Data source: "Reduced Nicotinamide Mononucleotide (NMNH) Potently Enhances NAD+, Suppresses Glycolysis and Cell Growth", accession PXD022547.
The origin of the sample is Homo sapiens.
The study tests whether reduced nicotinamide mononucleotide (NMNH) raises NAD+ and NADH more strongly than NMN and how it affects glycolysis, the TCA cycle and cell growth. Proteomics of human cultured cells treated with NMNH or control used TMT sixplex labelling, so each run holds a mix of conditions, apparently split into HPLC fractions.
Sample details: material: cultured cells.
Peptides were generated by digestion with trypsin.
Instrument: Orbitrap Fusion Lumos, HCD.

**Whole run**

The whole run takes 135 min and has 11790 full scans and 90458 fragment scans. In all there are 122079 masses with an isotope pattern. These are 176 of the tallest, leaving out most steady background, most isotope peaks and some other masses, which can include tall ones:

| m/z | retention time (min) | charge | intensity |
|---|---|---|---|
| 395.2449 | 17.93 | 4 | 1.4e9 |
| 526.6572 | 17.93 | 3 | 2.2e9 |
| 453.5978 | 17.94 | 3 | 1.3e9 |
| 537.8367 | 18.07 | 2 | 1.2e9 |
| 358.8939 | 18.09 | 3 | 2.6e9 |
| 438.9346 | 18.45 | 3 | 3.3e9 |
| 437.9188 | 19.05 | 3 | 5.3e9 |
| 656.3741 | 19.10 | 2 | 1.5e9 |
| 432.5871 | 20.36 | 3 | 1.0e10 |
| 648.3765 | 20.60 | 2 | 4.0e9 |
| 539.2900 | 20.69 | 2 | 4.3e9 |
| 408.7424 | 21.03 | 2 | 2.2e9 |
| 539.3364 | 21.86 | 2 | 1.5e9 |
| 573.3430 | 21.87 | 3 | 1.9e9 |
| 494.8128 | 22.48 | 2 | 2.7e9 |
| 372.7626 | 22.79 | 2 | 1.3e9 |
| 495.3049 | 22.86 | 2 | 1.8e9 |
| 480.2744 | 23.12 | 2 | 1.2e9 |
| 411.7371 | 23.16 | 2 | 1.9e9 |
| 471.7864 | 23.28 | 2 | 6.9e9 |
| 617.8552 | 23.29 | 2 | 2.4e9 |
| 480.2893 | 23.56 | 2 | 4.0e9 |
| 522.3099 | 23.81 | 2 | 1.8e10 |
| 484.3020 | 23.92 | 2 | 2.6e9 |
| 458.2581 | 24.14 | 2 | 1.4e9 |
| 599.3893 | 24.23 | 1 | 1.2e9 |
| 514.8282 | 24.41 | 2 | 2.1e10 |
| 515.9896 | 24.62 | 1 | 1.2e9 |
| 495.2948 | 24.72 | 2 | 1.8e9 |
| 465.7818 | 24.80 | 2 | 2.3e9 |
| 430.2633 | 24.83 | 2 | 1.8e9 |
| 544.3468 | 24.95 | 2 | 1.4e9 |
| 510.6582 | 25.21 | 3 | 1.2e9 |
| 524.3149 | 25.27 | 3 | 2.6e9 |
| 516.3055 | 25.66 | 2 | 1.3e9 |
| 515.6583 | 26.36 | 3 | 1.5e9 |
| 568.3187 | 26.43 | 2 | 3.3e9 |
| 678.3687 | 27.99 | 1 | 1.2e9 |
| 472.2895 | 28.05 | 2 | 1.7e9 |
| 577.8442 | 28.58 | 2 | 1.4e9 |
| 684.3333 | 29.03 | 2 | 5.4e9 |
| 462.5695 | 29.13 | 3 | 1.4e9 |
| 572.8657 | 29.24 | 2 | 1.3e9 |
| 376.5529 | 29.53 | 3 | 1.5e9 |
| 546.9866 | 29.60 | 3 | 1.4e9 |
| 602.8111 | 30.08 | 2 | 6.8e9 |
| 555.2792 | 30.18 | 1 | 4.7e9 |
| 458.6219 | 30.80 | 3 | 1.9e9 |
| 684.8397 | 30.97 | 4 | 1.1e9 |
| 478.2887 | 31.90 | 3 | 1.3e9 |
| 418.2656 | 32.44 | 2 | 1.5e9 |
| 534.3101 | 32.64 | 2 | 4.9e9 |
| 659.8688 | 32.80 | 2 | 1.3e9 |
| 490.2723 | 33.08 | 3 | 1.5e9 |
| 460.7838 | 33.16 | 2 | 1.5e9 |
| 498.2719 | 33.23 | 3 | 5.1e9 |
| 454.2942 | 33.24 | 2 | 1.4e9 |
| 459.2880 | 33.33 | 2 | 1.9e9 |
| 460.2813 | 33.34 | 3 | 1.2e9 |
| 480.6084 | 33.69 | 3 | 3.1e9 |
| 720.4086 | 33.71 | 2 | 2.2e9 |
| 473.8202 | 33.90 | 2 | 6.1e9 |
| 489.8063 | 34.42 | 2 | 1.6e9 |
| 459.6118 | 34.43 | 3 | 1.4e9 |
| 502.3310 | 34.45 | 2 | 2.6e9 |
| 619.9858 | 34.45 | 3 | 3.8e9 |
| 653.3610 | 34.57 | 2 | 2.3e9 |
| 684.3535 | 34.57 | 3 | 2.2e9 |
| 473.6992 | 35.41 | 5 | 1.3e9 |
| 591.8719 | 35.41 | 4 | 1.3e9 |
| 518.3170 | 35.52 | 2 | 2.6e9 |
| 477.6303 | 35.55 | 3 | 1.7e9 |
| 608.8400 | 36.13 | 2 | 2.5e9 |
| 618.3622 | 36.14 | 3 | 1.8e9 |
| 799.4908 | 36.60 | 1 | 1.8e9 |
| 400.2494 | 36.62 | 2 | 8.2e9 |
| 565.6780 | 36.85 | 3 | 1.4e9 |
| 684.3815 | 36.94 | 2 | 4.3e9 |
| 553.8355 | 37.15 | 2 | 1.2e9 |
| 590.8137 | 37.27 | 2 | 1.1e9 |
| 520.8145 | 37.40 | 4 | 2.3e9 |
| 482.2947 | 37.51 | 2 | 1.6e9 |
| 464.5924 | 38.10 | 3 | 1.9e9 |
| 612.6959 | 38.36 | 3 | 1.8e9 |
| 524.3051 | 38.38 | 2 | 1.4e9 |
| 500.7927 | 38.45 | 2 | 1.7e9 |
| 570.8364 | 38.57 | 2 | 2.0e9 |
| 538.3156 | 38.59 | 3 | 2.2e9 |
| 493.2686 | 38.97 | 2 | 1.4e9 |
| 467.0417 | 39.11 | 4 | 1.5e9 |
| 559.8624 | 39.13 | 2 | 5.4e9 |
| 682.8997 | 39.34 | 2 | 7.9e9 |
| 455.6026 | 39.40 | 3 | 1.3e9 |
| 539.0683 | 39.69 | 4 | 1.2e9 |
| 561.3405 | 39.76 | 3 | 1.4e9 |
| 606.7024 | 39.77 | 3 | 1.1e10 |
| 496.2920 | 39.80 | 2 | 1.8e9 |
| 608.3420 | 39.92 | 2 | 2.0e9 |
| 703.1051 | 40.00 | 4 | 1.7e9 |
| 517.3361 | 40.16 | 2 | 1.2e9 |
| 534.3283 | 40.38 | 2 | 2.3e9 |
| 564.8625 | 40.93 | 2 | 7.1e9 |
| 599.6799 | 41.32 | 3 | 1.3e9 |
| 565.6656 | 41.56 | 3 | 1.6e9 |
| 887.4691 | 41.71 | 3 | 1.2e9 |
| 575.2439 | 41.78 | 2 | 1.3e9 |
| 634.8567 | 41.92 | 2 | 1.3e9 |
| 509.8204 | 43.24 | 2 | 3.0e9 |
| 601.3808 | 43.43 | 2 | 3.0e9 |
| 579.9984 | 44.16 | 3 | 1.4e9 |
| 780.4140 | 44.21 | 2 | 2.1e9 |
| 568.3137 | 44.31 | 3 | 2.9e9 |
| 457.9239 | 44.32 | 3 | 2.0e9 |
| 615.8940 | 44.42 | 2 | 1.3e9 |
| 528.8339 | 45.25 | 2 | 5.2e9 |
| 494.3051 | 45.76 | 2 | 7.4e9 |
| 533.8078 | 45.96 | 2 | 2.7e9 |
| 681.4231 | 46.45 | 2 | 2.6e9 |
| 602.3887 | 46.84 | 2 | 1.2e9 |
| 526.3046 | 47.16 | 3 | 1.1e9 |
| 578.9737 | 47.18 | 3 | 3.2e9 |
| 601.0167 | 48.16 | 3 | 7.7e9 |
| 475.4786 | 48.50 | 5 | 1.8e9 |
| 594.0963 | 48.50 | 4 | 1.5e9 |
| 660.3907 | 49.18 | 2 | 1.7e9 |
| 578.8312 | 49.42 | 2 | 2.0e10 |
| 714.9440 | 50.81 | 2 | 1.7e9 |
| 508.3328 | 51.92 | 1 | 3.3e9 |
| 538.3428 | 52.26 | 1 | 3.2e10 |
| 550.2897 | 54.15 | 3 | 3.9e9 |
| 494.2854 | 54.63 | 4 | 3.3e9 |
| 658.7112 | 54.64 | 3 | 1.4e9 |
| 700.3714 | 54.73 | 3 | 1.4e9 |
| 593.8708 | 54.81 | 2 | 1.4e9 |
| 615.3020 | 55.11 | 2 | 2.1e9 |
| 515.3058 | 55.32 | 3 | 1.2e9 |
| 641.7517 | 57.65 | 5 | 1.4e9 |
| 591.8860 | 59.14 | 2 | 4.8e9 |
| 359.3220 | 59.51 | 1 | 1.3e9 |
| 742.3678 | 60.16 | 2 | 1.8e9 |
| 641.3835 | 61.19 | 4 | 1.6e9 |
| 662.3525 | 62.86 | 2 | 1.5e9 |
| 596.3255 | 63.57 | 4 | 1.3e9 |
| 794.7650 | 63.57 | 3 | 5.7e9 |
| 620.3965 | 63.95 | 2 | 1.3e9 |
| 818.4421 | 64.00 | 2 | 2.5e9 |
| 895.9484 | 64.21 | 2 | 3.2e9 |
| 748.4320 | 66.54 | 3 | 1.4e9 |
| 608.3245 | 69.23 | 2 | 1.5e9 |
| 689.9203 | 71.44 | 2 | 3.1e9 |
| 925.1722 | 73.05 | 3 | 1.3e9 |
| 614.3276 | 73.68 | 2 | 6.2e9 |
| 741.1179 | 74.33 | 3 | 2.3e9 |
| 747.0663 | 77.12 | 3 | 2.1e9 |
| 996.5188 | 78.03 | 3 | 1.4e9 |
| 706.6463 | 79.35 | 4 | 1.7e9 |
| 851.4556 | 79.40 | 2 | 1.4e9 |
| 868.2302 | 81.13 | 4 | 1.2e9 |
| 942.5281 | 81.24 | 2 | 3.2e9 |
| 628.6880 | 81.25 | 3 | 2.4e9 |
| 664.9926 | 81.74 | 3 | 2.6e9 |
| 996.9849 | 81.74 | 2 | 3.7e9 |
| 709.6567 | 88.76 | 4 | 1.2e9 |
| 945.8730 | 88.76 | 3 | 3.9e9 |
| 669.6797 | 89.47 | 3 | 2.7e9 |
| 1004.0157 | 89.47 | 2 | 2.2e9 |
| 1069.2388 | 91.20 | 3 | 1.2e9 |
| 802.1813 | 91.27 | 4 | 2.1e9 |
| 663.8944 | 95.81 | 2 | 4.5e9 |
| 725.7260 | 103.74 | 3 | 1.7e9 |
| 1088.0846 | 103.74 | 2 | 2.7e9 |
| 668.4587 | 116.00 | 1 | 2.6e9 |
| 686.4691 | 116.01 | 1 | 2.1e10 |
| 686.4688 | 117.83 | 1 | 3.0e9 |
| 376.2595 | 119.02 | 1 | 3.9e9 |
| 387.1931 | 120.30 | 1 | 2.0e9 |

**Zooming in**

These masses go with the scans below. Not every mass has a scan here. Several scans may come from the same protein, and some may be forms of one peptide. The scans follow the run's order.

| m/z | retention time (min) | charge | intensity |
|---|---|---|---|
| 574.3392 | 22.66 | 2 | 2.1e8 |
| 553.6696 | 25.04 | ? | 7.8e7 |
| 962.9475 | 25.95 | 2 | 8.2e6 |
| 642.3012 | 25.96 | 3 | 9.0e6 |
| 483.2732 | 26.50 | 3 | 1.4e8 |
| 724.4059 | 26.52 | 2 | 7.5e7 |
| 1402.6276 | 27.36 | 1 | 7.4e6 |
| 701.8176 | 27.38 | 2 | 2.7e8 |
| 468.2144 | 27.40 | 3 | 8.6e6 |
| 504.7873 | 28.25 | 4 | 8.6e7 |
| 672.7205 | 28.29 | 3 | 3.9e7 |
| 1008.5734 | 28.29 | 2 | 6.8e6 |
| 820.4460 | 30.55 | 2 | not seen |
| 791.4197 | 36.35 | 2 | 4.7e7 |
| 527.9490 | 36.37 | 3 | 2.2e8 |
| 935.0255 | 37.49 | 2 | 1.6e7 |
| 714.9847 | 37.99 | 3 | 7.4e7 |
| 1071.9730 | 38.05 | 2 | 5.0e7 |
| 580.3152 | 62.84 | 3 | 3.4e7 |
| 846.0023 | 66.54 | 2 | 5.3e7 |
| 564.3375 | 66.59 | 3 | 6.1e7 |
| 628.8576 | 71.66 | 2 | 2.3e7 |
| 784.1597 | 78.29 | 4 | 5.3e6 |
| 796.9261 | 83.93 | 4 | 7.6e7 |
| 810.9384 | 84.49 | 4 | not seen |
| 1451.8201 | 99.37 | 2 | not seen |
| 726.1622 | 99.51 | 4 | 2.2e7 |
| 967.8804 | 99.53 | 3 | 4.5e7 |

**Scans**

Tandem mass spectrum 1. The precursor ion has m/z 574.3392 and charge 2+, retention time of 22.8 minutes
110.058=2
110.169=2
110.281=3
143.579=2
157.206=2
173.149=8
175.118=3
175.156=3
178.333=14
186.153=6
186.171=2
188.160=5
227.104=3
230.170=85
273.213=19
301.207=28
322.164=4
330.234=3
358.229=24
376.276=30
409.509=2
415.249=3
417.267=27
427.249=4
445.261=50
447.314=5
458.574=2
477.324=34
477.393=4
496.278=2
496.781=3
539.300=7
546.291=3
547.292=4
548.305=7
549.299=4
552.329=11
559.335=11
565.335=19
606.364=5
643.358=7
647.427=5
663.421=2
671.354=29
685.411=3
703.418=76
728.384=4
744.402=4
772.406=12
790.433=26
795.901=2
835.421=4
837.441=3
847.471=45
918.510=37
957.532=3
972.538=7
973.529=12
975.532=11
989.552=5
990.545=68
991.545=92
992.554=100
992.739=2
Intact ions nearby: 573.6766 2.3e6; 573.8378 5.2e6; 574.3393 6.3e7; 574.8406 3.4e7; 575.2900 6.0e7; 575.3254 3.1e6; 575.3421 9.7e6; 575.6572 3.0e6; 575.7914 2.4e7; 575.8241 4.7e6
Assignments:
376.276  y1 +K[TMT6plex]
477.324  y2 +T
606.364  y3 +E
703.418  y4 +P
847.471  y6 +GS
301.207  b1 +[TMT6plex]-A
358.229  b2 +G
445.261  b3 +S
671.354  b5 +PE
772.406  b6 +T
685.411  y4-H2O
427.249  b3-H2O
273.213  a1
330.234  a2
417.267  a3
643.358  a5
565.335  prec-H2O^2+
227.104  PE internal
230.170  cleaved tag
Best hit: [TMT6plex]-AGSPETK[TMT6plex] (prob. 99%)
Source protein: LIM domain only protein 7 (LMO7, Q8WWI1)

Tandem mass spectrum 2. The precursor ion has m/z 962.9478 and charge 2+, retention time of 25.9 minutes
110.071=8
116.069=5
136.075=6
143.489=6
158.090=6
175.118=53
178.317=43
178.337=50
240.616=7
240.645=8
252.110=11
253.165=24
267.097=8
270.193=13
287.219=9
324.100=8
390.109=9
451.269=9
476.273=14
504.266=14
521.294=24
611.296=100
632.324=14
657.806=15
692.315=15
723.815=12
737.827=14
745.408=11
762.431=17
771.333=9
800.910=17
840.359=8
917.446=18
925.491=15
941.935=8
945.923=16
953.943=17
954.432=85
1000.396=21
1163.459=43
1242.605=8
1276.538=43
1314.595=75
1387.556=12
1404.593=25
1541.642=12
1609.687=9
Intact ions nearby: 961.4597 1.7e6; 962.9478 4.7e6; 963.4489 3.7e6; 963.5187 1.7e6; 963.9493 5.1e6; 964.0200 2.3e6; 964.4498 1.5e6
Assignments:
175.118  y1 +R
451.269  y3 +YL
611.296  y4 +C[Carbamidomethyl]
840.359  y6 +ND
1000.396  y7 +C[Carbamidomethyl]
1163.459  y8 +Y
1276.538  y9 +L
1404.593  y10 +Q
1541.642  y11 +H
771.333  y11^2+
270.193  b2 +IR
521.294  b4 +NH
762.431  b6 +QL
925.491  b7 +Y
1314.595  b10 +C[Carbamidomethyl]ND
657.806  b10^2+
737.827  b11^2+ +C[Carbamidomethyl]
158.090  y1-NH3
1387.556  y10-NH3
253.165  b2-NH3
504.266  b4-NH3
632.324  b5-NH3
745.408  b6-NH3
953.943  prec-H2O^2+
954.432  prec-NH3^2+
252.110  NH internal
324.100  YC[Carbamidomethyl] internal
390.109  C[Carbamidomethyl]ND internal
110.071  imm H
136.075  imm Y
Best hit: IRNHQLYC[Carbamidomethyl]NDC[Carbamidomethyl]YLR (prob. 99%)
Source protein: LIM domain only protein 7 (LMO7, Q8WWI1)

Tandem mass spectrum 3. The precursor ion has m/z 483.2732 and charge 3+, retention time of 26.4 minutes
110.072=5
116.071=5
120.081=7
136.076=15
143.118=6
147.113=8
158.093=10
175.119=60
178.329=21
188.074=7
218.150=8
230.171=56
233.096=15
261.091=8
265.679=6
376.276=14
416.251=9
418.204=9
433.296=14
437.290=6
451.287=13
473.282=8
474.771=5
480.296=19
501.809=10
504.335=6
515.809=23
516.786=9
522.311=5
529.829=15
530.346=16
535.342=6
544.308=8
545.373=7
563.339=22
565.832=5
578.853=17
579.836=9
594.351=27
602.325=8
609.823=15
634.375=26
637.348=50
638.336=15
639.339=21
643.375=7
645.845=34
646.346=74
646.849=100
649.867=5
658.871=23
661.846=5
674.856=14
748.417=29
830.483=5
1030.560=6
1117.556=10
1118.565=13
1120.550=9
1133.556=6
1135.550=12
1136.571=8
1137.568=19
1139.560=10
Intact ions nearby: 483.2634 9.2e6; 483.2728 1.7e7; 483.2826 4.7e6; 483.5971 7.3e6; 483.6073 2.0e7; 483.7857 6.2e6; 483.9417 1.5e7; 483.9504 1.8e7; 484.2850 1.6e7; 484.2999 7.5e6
Assignments:
175.119  y1 +R
418.204  y3 +QD
516.786  y6^2+ +QK[TMT6plex]E
416.251  b1 +[TMT6plex]-W
544.308  b2 +Q
451.287  b3^2+ +K[TMT6plex]
515.809  b4^2+ +E
579.836  b5^2+ +Q
637.348  b6^2+ +D
158.093  y1-NH3
230.171  cleaved tag
Best hit: [TMT6plex]-WQK[TMT6plex]EQDR (prob. 98%)
Source protein: LIM domain only protein 7 (LMO7, Q8WWI1)

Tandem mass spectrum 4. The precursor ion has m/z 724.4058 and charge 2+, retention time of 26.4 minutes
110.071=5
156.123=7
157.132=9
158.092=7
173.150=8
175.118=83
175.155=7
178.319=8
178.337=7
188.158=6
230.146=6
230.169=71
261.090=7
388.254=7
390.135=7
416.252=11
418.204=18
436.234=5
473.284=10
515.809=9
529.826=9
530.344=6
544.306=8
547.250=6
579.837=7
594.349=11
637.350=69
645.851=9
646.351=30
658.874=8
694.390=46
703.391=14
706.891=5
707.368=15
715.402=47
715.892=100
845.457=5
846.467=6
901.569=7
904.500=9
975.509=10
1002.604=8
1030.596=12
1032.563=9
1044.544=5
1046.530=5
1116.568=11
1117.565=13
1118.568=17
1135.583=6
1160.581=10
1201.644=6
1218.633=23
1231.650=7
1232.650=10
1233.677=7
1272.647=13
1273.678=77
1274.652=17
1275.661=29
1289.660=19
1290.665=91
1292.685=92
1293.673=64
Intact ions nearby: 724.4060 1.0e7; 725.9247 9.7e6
Same neutral mass as scan 3, at another charge and at about the same time. Shared peaks include scan 3's b1, b2, b4^2+, b5^2+, b6^2+, y1 and y3.
Assignments:
175.118  y1 +R
418.204  y3 +QD
547.250  y4 +E
904.500  y5 +K[TMT6plex]
1032.563  y6 +Q
416.252  b1 +[TMT6plex]-W
544.306  b2 +Q
901.569  b3 +K[TMT6plex]
1030.596  b4 +E
515.809  b4^2+
579.837  b5^2+ +Q
1273.678  b6 +D
637.350  b6^2+
158.092  y1-NH3
388.254  a1
715.402  prec-H2O^2+
715.892  prec-NH3^2+
230.169  cleaved tag
Best hit: [TMT6plex]-WQK[TMT6plex]EQDR (prob. 99%)
Source protein: LIM domain only protein 7 (LMO7, Q8WWI1)

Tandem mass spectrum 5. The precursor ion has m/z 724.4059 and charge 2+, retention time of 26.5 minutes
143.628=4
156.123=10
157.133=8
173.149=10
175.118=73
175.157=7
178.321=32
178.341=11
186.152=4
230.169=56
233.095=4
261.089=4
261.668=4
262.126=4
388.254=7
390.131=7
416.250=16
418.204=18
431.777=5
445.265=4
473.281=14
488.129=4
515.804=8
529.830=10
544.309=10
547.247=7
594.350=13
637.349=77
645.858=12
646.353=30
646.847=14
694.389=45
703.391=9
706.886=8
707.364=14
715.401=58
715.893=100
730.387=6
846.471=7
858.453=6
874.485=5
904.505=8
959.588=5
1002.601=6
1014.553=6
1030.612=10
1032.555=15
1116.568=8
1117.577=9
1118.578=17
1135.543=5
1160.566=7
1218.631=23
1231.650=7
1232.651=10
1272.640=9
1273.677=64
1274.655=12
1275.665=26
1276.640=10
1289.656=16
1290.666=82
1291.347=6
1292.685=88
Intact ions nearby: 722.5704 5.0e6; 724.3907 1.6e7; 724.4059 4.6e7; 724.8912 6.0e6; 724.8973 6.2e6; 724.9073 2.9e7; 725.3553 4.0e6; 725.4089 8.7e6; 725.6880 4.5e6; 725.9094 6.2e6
The same precursor as scan 4 and at about the same time. Shared peaks include that scan's b4^2+, b6, b6^2+, y1, y3, y4, y5 and y6.
Assignments:
175.118  y1 +R
418.204  y3 +QD
547.247  y4 +E
904.505  y5 +K[TMT6plex]
1032.555  y6 +Q
416.250  b1 +[TMT6plex]-W
544.309  b2 +Q
1030.612  b4 +K[TMT6plex]E
515.804  b4^2+
1273.677  b6 +QD
637.349  b6^2+
1014.553  y6-H2O
388.254  a1
715.401  prec-H2O^2+
715.893  prec-NH3^2+
230.169  cleaved tag
Best hit: [TMT6plex]-WQK[TMT6plex]EQDR (prob. 95%)
Source protein: LIM domain only protein 7 (LMO7, Q8WWI1)

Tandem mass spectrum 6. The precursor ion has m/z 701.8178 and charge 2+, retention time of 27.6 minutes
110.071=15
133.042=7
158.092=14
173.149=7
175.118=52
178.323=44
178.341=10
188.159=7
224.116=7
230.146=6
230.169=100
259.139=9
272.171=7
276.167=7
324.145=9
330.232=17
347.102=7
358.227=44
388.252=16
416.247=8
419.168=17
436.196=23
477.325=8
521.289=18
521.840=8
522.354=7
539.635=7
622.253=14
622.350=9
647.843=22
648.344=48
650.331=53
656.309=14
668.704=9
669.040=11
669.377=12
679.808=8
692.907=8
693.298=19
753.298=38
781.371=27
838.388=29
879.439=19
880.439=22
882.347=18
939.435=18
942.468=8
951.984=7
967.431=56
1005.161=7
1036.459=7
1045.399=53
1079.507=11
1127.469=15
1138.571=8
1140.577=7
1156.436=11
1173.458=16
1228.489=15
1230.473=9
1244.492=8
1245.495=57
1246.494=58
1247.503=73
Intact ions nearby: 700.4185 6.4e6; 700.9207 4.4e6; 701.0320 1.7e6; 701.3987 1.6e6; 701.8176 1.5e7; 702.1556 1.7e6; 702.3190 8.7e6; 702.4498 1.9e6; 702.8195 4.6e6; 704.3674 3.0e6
Assignments:
175.118  y1 +R
276.167  y2 +T
436.196  y3 +C[Carbamidomethyl]
622.253  y5 +GE
753.298  y6 +M
882.347  y7 +E
1045.399  y8 +Y
358.227  b1 +[TMT6plex]-Q
521.289  b2 +Y
650.331  b3 +E
781.371  b4 +M
838.388  b5 +G
967.431  b6 +E
1127.469  b7 +C[Carbamidomethyl]
158.092  y1-NH3
259.139  y2-NH3
419.168  y3-NH3
330.232  a1
939.435  a6
693.298  prec-NH3^2+
347.102  GEC[Carbamidomethyl] internal
133.042  imm C(cam)
230.169  cleaved tag
Best hit: [TMT6plex]-QYEMGEC[Carbamidomethyl]TR (prob. 99%)
Source protein: Splicing factor U2AF 35 kDa subunit (U2AF1, Q01081) (or a close relative)

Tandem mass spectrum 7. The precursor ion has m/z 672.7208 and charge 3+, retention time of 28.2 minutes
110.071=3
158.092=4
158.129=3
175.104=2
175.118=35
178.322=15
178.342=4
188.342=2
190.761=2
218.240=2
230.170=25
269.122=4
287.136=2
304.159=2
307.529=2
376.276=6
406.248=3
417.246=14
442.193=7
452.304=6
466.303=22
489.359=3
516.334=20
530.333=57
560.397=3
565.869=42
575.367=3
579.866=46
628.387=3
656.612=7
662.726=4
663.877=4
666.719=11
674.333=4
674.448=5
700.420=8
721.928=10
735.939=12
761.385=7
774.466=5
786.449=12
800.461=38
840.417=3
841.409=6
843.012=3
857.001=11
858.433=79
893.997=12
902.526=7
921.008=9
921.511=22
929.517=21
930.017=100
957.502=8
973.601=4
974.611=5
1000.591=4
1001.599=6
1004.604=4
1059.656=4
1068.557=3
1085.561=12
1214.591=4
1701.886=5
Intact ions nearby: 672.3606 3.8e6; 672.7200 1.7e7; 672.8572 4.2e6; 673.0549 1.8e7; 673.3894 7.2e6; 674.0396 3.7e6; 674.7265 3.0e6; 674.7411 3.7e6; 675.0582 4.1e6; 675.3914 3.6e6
Assignments:
175.118  y1 +R
304.159  y2 +E
417.246  y3 +L
761.385  y7
858.433  y8 +P
957.502  y9 +V
1085.561  y10 +Q
1214.591  y11 +E
466.303  b4^2+
1059.656  b5 +Q
530.333  b5^2+
579.866  b6^2+ +V
628.387  b7^2+ +P
700.420  b9^2+ +SG
735.939  b10^2+ +A
800.461  b11^2+ +E
857.001  b12^2+ +L
921.511  b13^2+ +E
158.092  y1-NH3
287.136  y2-NH3
840.417  y8-H2O
841.409  y8-NH3
666.719  prec-H2O^3+
442.193  PSGAE internal
230.170  cleaved tag
Best hit: SK[TMT6plex]K[TMT6plex]EQVPSGAELER (prob. 99%)
Source protein: LIM domain only protein 7 (LMO7, Q8WWI1)

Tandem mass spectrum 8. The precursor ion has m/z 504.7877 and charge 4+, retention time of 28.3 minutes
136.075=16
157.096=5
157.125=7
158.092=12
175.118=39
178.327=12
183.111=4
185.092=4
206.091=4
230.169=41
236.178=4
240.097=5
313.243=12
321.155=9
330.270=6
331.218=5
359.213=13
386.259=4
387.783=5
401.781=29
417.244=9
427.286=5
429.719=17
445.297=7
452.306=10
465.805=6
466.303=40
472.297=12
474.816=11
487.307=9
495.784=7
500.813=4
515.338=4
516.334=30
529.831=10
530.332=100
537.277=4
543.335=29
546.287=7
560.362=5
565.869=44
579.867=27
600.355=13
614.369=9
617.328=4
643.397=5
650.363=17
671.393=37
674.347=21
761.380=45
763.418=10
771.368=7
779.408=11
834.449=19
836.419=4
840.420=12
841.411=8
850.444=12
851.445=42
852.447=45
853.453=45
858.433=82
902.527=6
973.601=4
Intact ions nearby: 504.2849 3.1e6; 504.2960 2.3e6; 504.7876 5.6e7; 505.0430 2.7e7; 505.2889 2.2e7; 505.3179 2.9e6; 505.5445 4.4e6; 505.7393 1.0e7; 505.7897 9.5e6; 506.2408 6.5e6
Same neutral mass as scan 7, at another charge and at about the same time. The peaks in common include scan 7's b4^2+, b5^2+, b6^2+, y1, y3, y7 and y8.
Assignments:
175.118  y1 +R
417.244  y3 +LE
546.287  y4 +E
617.328  y5 +A
674.347  y6 +G
761.380  y7 +S
858.433  y8 +P
429.719  y8^2+
445.297  b2 +SK[TMT6plex]
401.781  b3^2+ +K[TMT6plex]
466.303  b4^2+ +E
530.332  b5^2+ +Q
579.867  b6^2+ +V
158.092  y1-NH3
840.420  y8-H2O
841.411  y8-NH3
427.286  b2-H2O
157.096  PS-CO internal
185.092  PS internal
487.307  K[TMT6plex]E internal
230.169  cleaved tag
Best hit: SK[TMT6plex]K[TMT6plex]EQVPSGAELER (prob. 90%)
Source protein: LIM domain only protein 7 (LMO7, Q8WWI1)

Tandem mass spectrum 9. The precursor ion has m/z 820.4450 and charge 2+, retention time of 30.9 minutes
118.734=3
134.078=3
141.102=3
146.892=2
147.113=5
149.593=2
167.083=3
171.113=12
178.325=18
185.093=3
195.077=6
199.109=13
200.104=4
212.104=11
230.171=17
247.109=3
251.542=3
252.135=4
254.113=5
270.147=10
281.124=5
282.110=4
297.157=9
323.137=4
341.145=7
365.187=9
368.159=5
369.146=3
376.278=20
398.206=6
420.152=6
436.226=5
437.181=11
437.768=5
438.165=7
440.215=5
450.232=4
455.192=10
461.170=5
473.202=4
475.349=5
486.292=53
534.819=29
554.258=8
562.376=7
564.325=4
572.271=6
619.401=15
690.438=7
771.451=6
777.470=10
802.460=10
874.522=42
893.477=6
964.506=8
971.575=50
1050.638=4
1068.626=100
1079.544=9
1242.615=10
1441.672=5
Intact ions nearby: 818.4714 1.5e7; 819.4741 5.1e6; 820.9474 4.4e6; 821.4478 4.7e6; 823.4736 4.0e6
Assignments:
376.278  y1 +K[TMT6plex]
475.349  y2 +V
562.376  y3 +S
619.401  y4 +G
690.438  y5 +A
777.470  y6 +S
874.522  y7 +P
437.768  y7^2+
971.575  y8 +P
486.292  y8^2+
1068.626  y9 +P
534.819  y9^2+
212.104  b2 +NP
473.202  b5 +SSS
572.271  b6 +V
195.077  b2-NH3
281.124  b3-H2O
282.110  b3-NH3
368.159  b4-H2O
369.146  b4-NH3
455.192  b5-H2O
554.258  b6-H2O
167.083  PS-H2O internal
185.093  PS internal
230.171  cleaved tag
Best hit: NPSSSVPPPSAGSVK[TMT6plex] (prob. 99%)
Source protein: LIM domain only protein 7 (LMO7, Q8WWI1)

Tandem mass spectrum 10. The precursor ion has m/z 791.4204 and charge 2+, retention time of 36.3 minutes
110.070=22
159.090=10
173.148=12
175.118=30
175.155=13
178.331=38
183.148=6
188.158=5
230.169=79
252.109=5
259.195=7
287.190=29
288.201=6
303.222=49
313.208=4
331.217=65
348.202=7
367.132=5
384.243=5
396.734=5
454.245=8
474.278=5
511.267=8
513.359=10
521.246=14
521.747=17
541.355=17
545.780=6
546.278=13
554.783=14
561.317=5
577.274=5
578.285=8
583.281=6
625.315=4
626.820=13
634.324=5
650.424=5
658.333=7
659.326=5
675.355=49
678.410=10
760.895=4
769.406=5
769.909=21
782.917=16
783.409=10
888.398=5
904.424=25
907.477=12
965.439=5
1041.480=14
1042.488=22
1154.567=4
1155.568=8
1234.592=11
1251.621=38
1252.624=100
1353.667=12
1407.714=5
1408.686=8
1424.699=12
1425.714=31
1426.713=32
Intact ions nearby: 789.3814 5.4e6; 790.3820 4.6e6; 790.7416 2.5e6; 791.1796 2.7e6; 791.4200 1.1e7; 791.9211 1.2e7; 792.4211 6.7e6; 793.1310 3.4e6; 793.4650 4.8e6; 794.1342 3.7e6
Assignments:
175.118  y1 +R
288.201  y2 +I
474.278  y3 +W
561.317  y4 +S
675.355  y5 +N
904.424  y7 +ND
1041.480  y8 +H
521.246  y8^2+
1154.567  y9 +L
1251.621  y10 +P
331.217  b1 +[TMT6plex]-T
541.355  b3 +PL
678.410  b4 +H
396.734  b5^2+ +N
907.477  b6 +D
454.245  b6^2+
511.267  b7^2+ +N
554.783  b8^2+ +S
1407.714  b10 +WI
658.333  y5-NH3
1234.592  y10-NH3
545.780  b8-H2O^2+
546.278  b8-NH3^2+
303.222  a1
513.359  a3
782.917  prec-NH3^2+
252.109  HN internal
348.202  PLH internal
367.132  HND internal
577.274  PLHND internal
110.070  imm H
159.090  imm W
230.169  cleaved tag
521.747  y8^2+ iso1
Best hit: [TMT6plex]-TPLHNDNSWIR (prob. 99%)
Source protein: LIM domain only protein 7 (LMO7, Q8WWI1)

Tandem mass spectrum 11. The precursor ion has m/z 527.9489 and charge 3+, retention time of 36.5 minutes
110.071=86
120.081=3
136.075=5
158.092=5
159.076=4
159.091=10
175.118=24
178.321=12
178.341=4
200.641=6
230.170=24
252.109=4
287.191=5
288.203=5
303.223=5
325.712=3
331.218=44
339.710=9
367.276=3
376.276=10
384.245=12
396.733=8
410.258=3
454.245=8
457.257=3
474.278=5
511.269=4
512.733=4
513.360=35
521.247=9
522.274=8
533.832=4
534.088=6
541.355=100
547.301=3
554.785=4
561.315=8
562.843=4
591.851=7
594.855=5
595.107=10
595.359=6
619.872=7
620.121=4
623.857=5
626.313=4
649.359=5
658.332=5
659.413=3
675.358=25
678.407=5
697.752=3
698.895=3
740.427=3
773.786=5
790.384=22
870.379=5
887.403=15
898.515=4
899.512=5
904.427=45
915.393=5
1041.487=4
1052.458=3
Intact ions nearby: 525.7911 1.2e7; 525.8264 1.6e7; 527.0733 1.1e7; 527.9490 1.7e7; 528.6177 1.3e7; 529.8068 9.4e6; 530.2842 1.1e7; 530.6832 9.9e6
Same neutral mass as scan 10, at another charge and at about the same time. Recurring here: scan 10's y1, y2, y3, y4, y5, y7, y8 and y8^2+.
Assignments:
175.118  y1 +R
288.203  y2 +I
474.278  y3 +W
561.315  y4 +S
675.358  y5 +N
790.384  y6 +D
904.427  y7 +N
1041.487  y8 +H
521.247  y8^2+
626.313  y10^2+ +PL
331.218  b1 +[TMT6plex]-T
541.355  b3 +PL
678.407  b4 +H
339.710  b4^2+
396.733  b5^2+ +N
454.245  b6^2+ +D
511.269  b7^2+ +N
554.785  b8^2+ +S
158.092  y1-NH3
457.257  y3-NH3
658.332  y5-NH3
887.403  y7-NH3
512.733  y8-NH3^2+
410.258  b2-H2O
303.223  a1
513.360  a3
522.274  prec-NH3^3+
252.109  HN internal
110.071  imm H
159.091  imm W
230.170  cleaved tag
Best hit: [TMT6plex]-TPLHNDNSWIR (prob. 99%)
Source protein: LIM domain only protein 7 (LMO7, Q8WWI1)

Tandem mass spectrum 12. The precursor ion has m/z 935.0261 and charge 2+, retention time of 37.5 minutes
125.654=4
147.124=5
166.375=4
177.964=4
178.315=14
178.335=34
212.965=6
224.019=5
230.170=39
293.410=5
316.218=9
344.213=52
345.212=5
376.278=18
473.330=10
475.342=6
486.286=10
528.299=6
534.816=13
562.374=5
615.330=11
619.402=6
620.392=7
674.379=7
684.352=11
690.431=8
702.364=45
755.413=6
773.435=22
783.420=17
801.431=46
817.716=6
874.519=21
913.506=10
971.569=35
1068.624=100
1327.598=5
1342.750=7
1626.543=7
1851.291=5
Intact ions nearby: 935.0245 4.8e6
Against scan 9, the neutral mass is about 229.16 Da heavier. Shared peaks include that scan's y3, y4, y5, y7, y8, y8^2+, y9 and y9^2+. Moved by the same mass: that scan's b5 to 702.364, b6 to 801.431.
Assignments:
376.278  y1 +K[TMT6plex]
475.342  y2 +V
562.374  y3 +S
619.402  y4 +G
690.431  y5 +A
874.519  y7 +PS
971.569  y8 +P
486.286  y8^2+
1068.624  y9 +P
534.816  y9^2+
344.213  b1 +[TMT6plex]-N
528.299  b3 +PS
615.330  b4 +S
702.364  b5 +S
801.431  b6 +V
684.352  b5-H2O
783.420  b6-H2O
316.218  a1
773.435  a6
230.170  cleaved tag
Best hit: [TMT6plex]-NPSSSVPPPSAGSVK[TMT6plex] (prob. 99%)
Source protein: LIM domain only protein 7 (LMO7, Q8WWI1)

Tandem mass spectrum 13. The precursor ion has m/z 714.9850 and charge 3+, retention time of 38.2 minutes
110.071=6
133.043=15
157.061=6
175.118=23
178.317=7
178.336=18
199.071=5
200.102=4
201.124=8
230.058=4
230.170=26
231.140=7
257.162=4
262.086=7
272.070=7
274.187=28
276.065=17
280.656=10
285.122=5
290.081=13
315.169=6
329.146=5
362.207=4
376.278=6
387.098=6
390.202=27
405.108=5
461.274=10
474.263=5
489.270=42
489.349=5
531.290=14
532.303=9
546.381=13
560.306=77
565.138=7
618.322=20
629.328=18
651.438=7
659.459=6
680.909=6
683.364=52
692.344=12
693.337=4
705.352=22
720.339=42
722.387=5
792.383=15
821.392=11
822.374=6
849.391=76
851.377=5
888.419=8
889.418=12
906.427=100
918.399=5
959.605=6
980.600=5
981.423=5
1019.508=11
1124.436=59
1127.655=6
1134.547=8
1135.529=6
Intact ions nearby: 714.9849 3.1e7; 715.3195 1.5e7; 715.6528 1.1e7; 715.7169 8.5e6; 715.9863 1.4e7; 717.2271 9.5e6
Assignments:
175.118  y1 +R
274.187  y2 +V
474.263  y4 +AE
531.290  y5 +G
618.322  y6 +S
705.352  y7 +S
792.383  y8 +S
906.427  y10 +GG
1019.508  y11 +L
1134.547  y12 +D
390.202  b1 +[TMT6plex]-C[Carbamidomethyl]
489.270  b2 +V
560.306  b3 +A
720.339  b4 +C[Carbamidomethyl]
849.391  b5 +E
1124.436  b7 +C[Carbamidomethyl]D
257.162  y2-NH3
888.419  y10-H2O
362.207  a1
461.274  a2
532.303  a3
692.344  a4
262.086  C[Carbamidomethyl]E-CO internal
272.070  C[Carbamidomethyl]E-H2O internal
276.065  C[Carbamidomethyl]D internal
290.081  C[Carbamidomethyl]E internal
315.169  LGGS internal
387.098  EC[Carbamidomethyl]D-H2O internal
405.108  EC[Carbamidomethyl]D internal
565.138  C[Carbamidomethyl]EC[Carbamidomethyl]D internal
133.043  imm C(cam)
230.170  cleaved tag
Best hit: [TMT6plex]-C[Carbamidomethyl]VAC[Carbamidomethyl]EC[Carbamidomethyl]DLGGSSSGAEVR (prob. 99%)
Source protein: LIM domain only protein 7 (LMO7, Q8WWI1)

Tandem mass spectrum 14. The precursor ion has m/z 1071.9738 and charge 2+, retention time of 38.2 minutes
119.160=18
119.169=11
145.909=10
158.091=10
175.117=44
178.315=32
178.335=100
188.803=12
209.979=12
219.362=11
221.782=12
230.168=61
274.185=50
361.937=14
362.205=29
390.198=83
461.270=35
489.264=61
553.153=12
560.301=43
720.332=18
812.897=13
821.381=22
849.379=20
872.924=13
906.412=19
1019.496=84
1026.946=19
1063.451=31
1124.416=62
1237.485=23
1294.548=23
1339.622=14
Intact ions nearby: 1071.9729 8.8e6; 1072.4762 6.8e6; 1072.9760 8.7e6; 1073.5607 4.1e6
The same neutral mass as scan 13, in a different charge state and at about the same time. Shared peaks include that scan's b3, b4, b5, b7, y1, y2, y10 and y11.
Assignments:
175.117  y1 +R
274.185  y2 +V
906.412  y10
1019.496  y11 +L
390.198  b1 +[TMT6plex]-C[Carbamidomethyl]
489.264  b2 +V
560.301  b3 +A
720.332  b4 +C[Carbamidomethyl]
849.379  b5 +E
1124.416  b7 +C[Carbamidomethyl]D
1294.548  b9 +LG
158.091  y1-NH3
362.205  a1
461.270  a2
821.381  a5
1063.451  prec-NH3^2+
230.168  cleaved tag
Best hit: [TMT6plex]-C[Carbamidomethyl]VAC[Carbamidomethyl]EC[Carbamidomethyl]DLGGSSSGAEVR (prob. 99%)
Source protein: LIM domain only protein 7 (LMO7, Q8WWI1)

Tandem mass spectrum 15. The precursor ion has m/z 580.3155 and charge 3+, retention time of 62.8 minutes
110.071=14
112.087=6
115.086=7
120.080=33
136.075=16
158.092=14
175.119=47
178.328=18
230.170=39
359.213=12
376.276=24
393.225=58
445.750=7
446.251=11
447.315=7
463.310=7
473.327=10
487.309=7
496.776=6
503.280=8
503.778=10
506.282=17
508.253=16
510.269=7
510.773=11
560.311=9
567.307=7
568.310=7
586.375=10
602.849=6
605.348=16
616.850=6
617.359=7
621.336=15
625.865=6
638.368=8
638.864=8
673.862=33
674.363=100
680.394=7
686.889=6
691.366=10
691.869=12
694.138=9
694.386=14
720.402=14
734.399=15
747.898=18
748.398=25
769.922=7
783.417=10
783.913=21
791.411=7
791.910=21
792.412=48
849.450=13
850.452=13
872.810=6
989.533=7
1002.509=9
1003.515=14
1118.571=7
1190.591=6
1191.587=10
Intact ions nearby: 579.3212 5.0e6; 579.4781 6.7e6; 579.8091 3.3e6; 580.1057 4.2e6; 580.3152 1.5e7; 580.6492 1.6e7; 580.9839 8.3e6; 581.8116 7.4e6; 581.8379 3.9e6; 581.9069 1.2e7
Assignments:
175.119  y1 +R
393.225  y3 +FA
508.253  y4 +D
621.336  y5 +I
720.402  y6 +V
849.450  y7 +E
503.280  y8^2+ +R
359.213  b1 +[TMT6plex]-E
506.282  b2 +F
605.348  b3 +V
734.399  b4 +E
445.750  b5^2+ +R
510.269  b6^2+ +E
673.862  b9^2+ +VID
158.092  y1-NH3
1002.509  b6-NH3
112.087  imm R-NH3
120.080  imm F
230.170  cleaved tag
503.778  y8^2+ iso1
850.452  y7 iso1
Best hit: [TMT6plex]-EFVEREVIDFAR (prob. 99%)
Source protein: Large ribosomal subunit protein mL43 (MRPL43, Q8N983)

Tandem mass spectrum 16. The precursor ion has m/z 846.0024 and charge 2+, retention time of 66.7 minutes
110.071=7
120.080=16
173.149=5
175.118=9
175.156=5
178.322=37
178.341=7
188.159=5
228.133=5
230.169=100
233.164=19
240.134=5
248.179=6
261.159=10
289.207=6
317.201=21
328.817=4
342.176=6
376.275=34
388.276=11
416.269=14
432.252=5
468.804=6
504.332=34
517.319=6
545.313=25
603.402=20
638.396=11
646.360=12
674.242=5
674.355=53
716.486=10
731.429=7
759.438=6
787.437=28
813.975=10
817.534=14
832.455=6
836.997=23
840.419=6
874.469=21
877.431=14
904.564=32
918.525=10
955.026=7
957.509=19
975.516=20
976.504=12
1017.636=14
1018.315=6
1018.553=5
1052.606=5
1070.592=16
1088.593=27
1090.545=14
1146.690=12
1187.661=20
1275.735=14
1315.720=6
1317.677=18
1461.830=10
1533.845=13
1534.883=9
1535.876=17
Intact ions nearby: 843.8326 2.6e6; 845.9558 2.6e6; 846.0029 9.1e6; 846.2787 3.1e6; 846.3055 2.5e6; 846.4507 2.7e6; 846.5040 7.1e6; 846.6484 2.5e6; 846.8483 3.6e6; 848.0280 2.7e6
Assignments:
376.275  y1 +K[TMT6plex]
504.332  y2 +Q
603.402  y3 +V
716.486  y4 +L
817.534  y5 +T
904.564  y6 +S
1146.690  y8 +EI
1275.735  y9 +E
317.201  b1 +[TMT6plex]-S
416.269  b2 +V
545.313  b3 +E
674.355  b4 +E
787.437  b5 +I
874.469  b6 +S
975.516  b7 +T
1088.593  b8 +L
1187.661  b9 +V
1315.720  b10 +Q
957.509  b7-H2O
1070.592  b8-H2O
289.207  a1
388.276  a2
517.319  a3
646.360  a4
759.438  a5
836.997  prec-H2O^2+
228.133  VQ internal
230.169  cleaved tag
Best hit: [TMT6plex]-SVEEISTLVQK[TMT6plex] (prob. 99%)
Source protein: Large ribosomal subunit protein mL43 (MRPL43, Q8N983)

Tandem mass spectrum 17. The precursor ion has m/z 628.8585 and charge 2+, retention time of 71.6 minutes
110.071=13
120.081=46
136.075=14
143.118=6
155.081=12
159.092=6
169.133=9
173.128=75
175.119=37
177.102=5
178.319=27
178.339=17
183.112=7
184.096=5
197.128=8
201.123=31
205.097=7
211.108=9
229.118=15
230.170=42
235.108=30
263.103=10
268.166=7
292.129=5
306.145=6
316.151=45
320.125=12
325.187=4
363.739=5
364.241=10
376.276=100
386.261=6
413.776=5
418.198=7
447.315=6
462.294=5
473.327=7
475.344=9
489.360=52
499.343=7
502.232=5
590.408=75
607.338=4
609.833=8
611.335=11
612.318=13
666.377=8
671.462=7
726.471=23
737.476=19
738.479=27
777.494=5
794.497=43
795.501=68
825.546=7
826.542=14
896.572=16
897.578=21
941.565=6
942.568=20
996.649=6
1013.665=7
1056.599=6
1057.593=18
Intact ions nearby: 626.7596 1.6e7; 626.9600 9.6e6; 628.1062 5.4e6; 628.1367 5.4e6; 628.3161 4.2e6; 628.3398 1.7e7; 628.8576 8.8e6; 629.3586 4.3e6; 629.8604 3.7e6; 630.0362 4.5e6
Assignments:
376.276  y1 +K[TMT6plex]
489.360  y2 +I
590.408  y3 +T
737.476  y4 +F
794.497  y5 +G
941.565  y6 +F
1056.599  y7 +D
201.123  b2 +SL
316.151  b3 +D
183.112  b2-H2O
502.232  b5-H2O
173.128  a2
177.102  FG-CO internal
205.097  FG internal
229.118  LD internal
235.108  DF-CO internal
263.103  DF internal
306.145  GFT internal
320.125  DFG internal
120.081  imm F
230.170  cleaved tag
Best hit: SLDFGFTIK[TMT6plex] (prob. 99%)
Source protein: LIM domain only protein 7 (LMO7, Q8WWI1)

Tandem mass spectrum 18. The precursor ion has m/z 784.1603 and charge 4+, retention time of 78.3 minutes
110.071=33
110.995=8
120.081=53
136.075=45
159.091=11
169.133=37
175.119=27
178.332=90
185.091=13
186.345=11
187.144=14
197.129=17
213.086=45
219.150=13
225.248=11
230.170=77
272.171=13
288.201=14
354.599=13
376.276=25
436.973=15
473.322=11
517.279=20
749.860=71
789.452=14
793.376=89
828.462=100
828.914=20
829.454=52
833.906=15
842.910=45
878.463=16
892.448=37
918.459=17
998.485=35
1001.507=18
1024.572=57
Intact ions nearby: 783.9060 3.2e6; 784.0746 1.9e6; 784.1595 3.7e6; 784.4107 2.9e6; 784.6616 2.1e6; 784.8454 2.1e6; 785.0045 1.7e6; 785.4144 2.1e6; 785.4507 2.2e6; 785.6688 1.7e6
Assignments:
175.119  y1 +R
517.279  y5
828.462  y8 +PTI
1024.572  y10 +PV
749.860  b11^2+
793.376  b12^2+ +S
842.910  b13^2+ +V
892.448  b14^2+ +V
998.485  b16^2+ +PD
878.463  b5-NH3
833.906  b13-H2O^2+
169.133  VP-CO internal
185.091  PS internal
197.129  VP internal
213.086  PD internal
120.081  imm F
230.170  cleaved tag
Best hit: [TMT6plex]-RSQFFEQGSSDSVVPDLPVPTISAPSR picked at isotope +1 (prob. 90%)
Source protein: LIM domain only protein 7 (LMO7, Q8WWI1)

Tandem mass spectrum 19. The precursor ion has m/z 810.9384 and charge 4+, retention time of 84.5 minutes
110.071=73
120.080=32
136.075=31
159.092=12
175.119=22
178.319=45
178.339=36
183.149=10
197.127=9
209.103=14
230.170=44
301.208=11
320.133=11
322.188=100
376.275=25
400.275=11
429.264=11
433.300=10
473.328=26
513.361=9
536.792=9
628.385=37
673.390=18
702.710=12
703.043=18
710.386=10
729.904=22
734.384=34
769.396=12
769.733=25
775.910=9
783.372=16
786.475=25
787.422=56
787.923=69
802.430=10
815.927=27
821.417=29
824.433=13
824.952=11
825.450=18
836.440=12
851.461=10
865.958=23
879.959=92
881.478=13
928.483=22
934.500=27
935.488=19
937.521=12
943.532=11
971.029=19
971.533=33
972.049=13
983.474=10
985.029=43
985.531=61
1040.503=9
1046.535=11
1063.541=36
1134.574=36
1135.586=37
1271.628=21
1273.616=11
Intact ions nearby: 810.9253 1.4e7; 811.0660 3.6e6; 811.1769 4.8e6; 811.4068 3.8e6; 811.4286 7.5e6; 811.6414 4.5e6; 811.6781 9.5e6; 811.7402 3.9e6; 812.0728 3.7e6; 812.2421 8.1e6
Assignments:
175.119  y1 +R
322.188  y2 +F
734.384  y6
821.417  y7 +S
934.500  y8 +L
1063.541  y9 +E
1134.574  y10 +A
1271.628  y11 +H
301.208  b1 +[TMT6plex]-A
400.275  b2 +V
513.361  b3 +I
628.385  b4 +D
729.904  b10^2+
787.422  b11^2+ +N[Deamidated]
815.927  b12^2+ +G
879.959  b13^2+ +Q
928.483  b14^2+ +P
985.029  b15^2+ +I
702.710  b16^3+ +H
769.396  b18^3+ +AE
197.127  PV internal
209.103  HA internal
110.071  imm H
120.080  imm F
159.092  imm W
230.170  cleaved tag
703.043  b16^3+ iso1
769.733  b18^3+ iso1
787.923  b11^2+ iso1
985.531  b15^2+ iso1
1135.586  y10 iso1
Best hit: [TMT6plex]-AVIDLNNRWFN[Deamidated]GQPIHAELSPVTDFR picked at isotope +1 (prob. 85%); or none of these (prob. 15%)
Source protein: Splicing factor U2AF 35 kDa subunit (U2AF1, Q01081)

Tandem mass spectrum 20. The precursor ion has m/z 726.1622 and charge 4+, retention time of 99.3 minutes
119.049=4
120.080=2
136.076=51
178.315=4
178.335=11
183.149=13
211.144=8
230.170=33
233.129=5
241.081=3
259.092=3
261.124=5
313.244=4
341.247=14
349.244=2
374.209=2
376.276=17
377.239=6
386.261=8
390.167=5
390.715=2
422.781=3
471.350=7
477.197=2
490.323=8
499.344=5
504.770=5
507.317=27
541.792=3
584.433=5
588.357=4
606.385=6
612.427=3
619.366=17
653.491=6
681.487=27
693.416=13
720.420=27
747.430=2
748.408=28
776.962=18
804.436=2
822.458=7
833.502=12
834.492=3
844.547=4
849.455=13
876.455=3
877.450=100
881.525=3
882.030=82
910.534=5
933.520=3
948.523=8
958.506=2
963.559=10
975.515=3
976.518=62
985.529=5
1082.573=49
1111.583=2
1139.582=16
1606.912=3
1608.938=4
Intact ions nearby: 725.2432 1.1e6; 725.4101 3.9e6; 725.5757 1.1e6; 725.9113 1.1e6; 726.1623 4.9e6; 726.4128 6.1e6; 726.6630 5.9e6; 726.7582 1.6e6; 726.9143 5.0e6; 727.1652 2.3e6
Assignments:
376.276  y1 +K[TMT6plex]
507.317  y2 +M
606.385  y3 +V
693.416  y4 +S
822.458  y5 +E
985.529  y6 +Y
1082.573  y7 +P
541.792  y7^2+
720.420  y8^2+ +K[TMT6plex]
776.962  y9^2+ +L
833.502  y10^2+ +L
882.030  y11^2+ +P
588.357  y11^3+
963.559  y12^2+ +Y
377.239  b1 +[TMT6plex]-F
490.323  b2 +L
619.366  b3 +E
748.408  b4 +E
877.450  b5 +E
976.518  b6 +V
1139.582  b7 +Y
910.534  b11^2+
958.506  b6-H2O
349.244  a1
849.455  a5
948.523  a6
1111.583  a7
183.149  PL-CO internal
211.144  PL internal
233.129  YP-CO internal
241.081  EE-H2O internal
259.092  EE internal
261.124  YP internal
374.209  YPL internal
390.167  PYE internal
471.350  LK[TMT6plex] internal
477.197  PYES internal
584.433  LLK[TMT6plex] internal
681.487  PLLK[TMT6plex] internal
120.080  imm F
136.076  imm Y
230.170  cleaved tag
Best hit: [TMT6plex]-FLEEEVYPLLK[TMT6plex]PYESVMK[TMT6plex] (prob. 99%)
Source protein: Adenylosuccinate lyase (ADSL, P30566)

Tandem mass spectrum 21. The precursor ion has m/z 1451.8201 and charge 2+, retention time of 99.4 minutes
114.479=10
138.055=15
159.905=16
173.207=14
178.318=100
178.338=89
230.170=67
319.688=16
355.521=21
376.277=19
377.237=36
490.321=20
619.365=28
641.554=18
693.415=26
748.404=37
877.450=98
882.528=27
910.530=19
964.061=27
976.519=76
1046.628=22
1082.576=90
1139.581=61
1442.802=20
Assignments:
376.277  y1 +K[TMT6plex]
693.415  y4 +SVM
1082.576  y7 +PYE
377.237  b1 +[TMT6plex]-F
490.321  b2 +L
619.365  b3 +E
748.404  b4 +E
877.450  b5 +E
976.519  b6 +V
1139.581  b7 +Y
910.530  b11^2+
1442.802  prec-NH3^2+
230.170  cleaved tag
Best hit: [TMT6plex]-FLEEEVYPLLK[TMT6plex]PYESVMK[TMT6plex] picked at isotope +1 (prob. 99%)
Source protein: Adenylosuccinate lyase (ADSL, P30566)

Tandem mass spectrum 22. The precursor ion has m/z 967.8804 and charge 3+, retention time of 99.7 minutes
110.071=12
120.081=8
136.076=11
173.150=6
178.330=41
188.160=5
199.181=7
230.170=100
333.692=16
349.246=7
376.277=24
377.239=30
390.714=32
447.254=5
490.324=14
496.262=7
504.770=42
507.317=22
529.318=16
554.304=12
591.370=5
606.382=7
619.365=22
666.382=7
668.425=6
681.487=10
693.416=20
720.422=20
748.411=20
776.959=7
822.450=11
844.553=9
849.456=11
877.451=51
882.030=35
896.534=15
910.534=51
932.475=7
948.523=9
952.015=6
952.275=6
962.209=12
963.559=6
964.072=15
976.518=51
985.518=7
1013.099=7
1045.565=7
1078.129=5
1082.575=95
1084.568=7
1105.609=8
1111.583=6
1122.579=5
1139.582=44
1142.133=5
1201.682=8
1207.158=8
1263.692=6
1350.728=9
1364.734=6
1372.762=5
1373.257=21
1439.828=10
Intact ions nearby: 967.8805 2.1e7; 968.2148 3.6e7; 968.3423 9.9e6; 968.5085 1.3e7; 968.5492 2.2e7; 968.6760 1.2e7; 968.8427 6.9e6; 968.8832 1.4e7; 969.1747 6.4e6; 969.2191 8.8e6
The same neutral mass as scan 20, in a different charge state and at about the same time. Shared peaks include that scan's y4, y5, y6, y7, y8^2+, y9^2+, y11^2+ and y12^2+.
Assignments:
376.277  y1 +K[TMT6plex]
507.317  y2 +M
606.382  y3 +V
693.416  y4 +S
822.450  y5 +E
985.518  y6 +Y
1082.575  y7 +P
1439.828  y8 +K[TMT6plex]
720.422  y8^2+
776.959  y9^2+ +L
882.030  y11^2+ +PL
963.559  y12^2+ +Y
1013.099  y13^2+ +V
1142.133  y15^2+ +EE
377.239  b1 +[TMT6plex]-F
490.324  b2 +L
619.365  b3 +E
748.411  b4 +E
877.451  b5 +E
976.518  b6 +V
1139.582  b7 +Y
910.534  b11^2+
1263.692  b17^2+
349.246  a1
591.370  a3
849.456  a5
948.523  a6
1111.583  a7
962.209  prec-NH3^3+
681.487  PLLK[TMT6plex] internal
120.081  imm F
136.076  imm Y
230.170  cleaved tag
Best hit: [TMT6plex]-FLEEEVYPLLK[TMT6plex]PYESVMK[TMT6plex] (prob. 99%)
Source protein: Adenylosuccinate lyase (ADSL, P30566)

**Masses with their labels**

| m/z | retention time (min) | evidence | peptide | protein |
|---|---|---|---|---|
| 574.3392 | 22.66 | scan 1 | [TMT6plex]-AGSPETK[TMT6plex] | LMO7 |
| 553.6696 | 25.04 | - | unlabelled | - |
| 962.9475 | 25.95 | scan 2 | IRNHQLYC[Carbamidomethyl]NDC[Carbamidomethyl]YLR | LMO7 |
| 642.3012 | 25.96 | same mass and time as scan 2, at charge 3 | IRNHQLYC[Carbamidomethyl]NDC[Carbamidomethyl]YLR | LMO7 |
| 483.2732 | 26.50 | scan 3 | [TMT6plex]-WQK[TMT6plex]EQDR | LMO7 |
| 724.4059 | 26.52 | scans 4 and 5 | [TMT6plex]-WQK[TMT6plex]EQDR | LMO7 |
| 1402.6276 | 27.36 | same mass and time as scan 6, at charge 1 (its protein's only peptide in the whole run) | [TMT6plex]-QYEMGEC[Carbamidomethyl]TR | U2AF1 (or a close relative) (rests on one peptide) |
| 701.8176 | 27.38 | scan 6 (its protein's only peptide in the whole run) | [TMT6plex]-QYEMGEC[Carbamidomethyl]TR | U2AF1 (or a close relative) (rests on one peptide) |
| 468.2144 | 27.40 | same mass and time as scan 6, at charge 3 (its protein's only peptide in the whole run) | [TMT6plex]-QYEMGEC[Carbamidomethyl]TR | U2AF1 (or a close relative) (rests on one peptide) |
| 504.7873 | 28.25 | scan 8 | SK[TMT6plex]K[TMT6plex]EQVPSGAELER | LMO7 |
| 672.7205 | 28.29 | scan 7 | SK[TMT6plex]K[TMT6plex]EQVPSGAELER | LMO7 |
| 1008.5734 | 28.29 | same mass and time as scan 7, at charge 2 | SK[TMT6plex]K[TMT6plex]EQVPSGAELER | LMO7 |
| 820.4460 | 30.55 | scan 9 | NPSSSVPPPSAGSVK[TMT6plex] | LMO7 |
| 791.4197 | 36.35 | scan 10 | [TMT6plex]-TPLHNDNSWIR | LMO7 |
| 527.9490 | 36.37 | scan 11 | [TMT6plex]-TPLHNDNSWIR | LMO7 |
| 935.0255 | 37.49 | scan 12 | [TMT6plex]-NPSSSVPPPSAGSVK[TMT6plex] | LMO7 |
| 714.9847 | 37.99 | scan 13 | [TMT6plex]-C[Carbamidomethyl]VAC[Carbamidomethyl]EC[Carbamidomethyl]DLGGSSSGAEVR | LMO7 |
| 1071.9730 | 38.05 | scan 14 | [TMT6plex]-C[Carbamidomethyl]VAC[Carbamidomethyl]EC[Carbamidomethyl]DLGGSSSGAEVR | LMO7 |
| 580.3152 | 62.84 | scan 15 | [TMT6plex]-EFVEREVIDFAR | MRPL43 |
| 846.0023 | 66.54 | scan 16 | [TMT6plex]-SVEEISTLVQK[TMT6plex] | MRPL43 |
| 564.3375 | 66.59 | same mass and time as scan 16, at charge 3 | [TMT6plex]-SVEEISTLVQK[TMT6plex] | MRPL43 |
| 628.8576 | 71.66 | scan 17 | SLDFGFTIK[TMT6plex] | LMO7 |
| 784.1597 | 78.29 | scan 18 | [TMT6plex]-RSQFFEQGSSDSVVPDLPVPTISAPSR picked at isotope +1 | LMO7 |
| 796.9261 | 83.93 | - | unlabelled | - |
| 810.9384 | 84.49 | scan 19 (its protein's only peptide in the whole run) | [TMT6plex]-AVIDLNNRWFN[Deamidated]GQPIHAELSPVTDFR picked at isotope +1 | U2AF1 (rests on one peptide) |
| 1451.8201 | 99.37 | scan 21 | [TMT6plex]-FLEEEVYPLLK[TMT6plex]PYESVMK[TMT6plex] picked at isotope +1 | ADSL |
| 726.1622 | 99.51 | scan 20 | [TMT6plex]-FLEEEVYPLLK[TMT6plex]PYESVMK[TMT6plex] | ADSL |
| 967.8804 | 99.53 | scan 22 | [TMT6plex]-FLEEEVYPLLK[TMT6plex]PYESVMK[TMT6plex] | ADSL |

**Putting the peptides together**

- Scans 1, 2, 3, 4, 5, 7, 8, 9, 10, 11, 12, 13, 14, 17 and 18: 9 peptides of LIM domain only protein 7 (LMO7, Q8WWI1). These scans cover residues 1052-1060, 1127-1133, 1196-1222, 1237-1243, 1454-1467, 1478-1488, 1561-1575 and 1643-1674 of its 1683 residues.
- Scans 6 and 19: 2 peptides of Splicing factor U2AF 35 kDa subunit (U2AF1, Q01081). These scans cover residues 126-151 and 157-165 of its 240 residues. 1 of the peptides could also come from a close relative.
- Scans 15 and 16: 2 peptides of Large ribosomal subunit protein mL43 (MRPL43, Q8N983). These scans cover residues 45-56 and 93-103 of its 215 residues.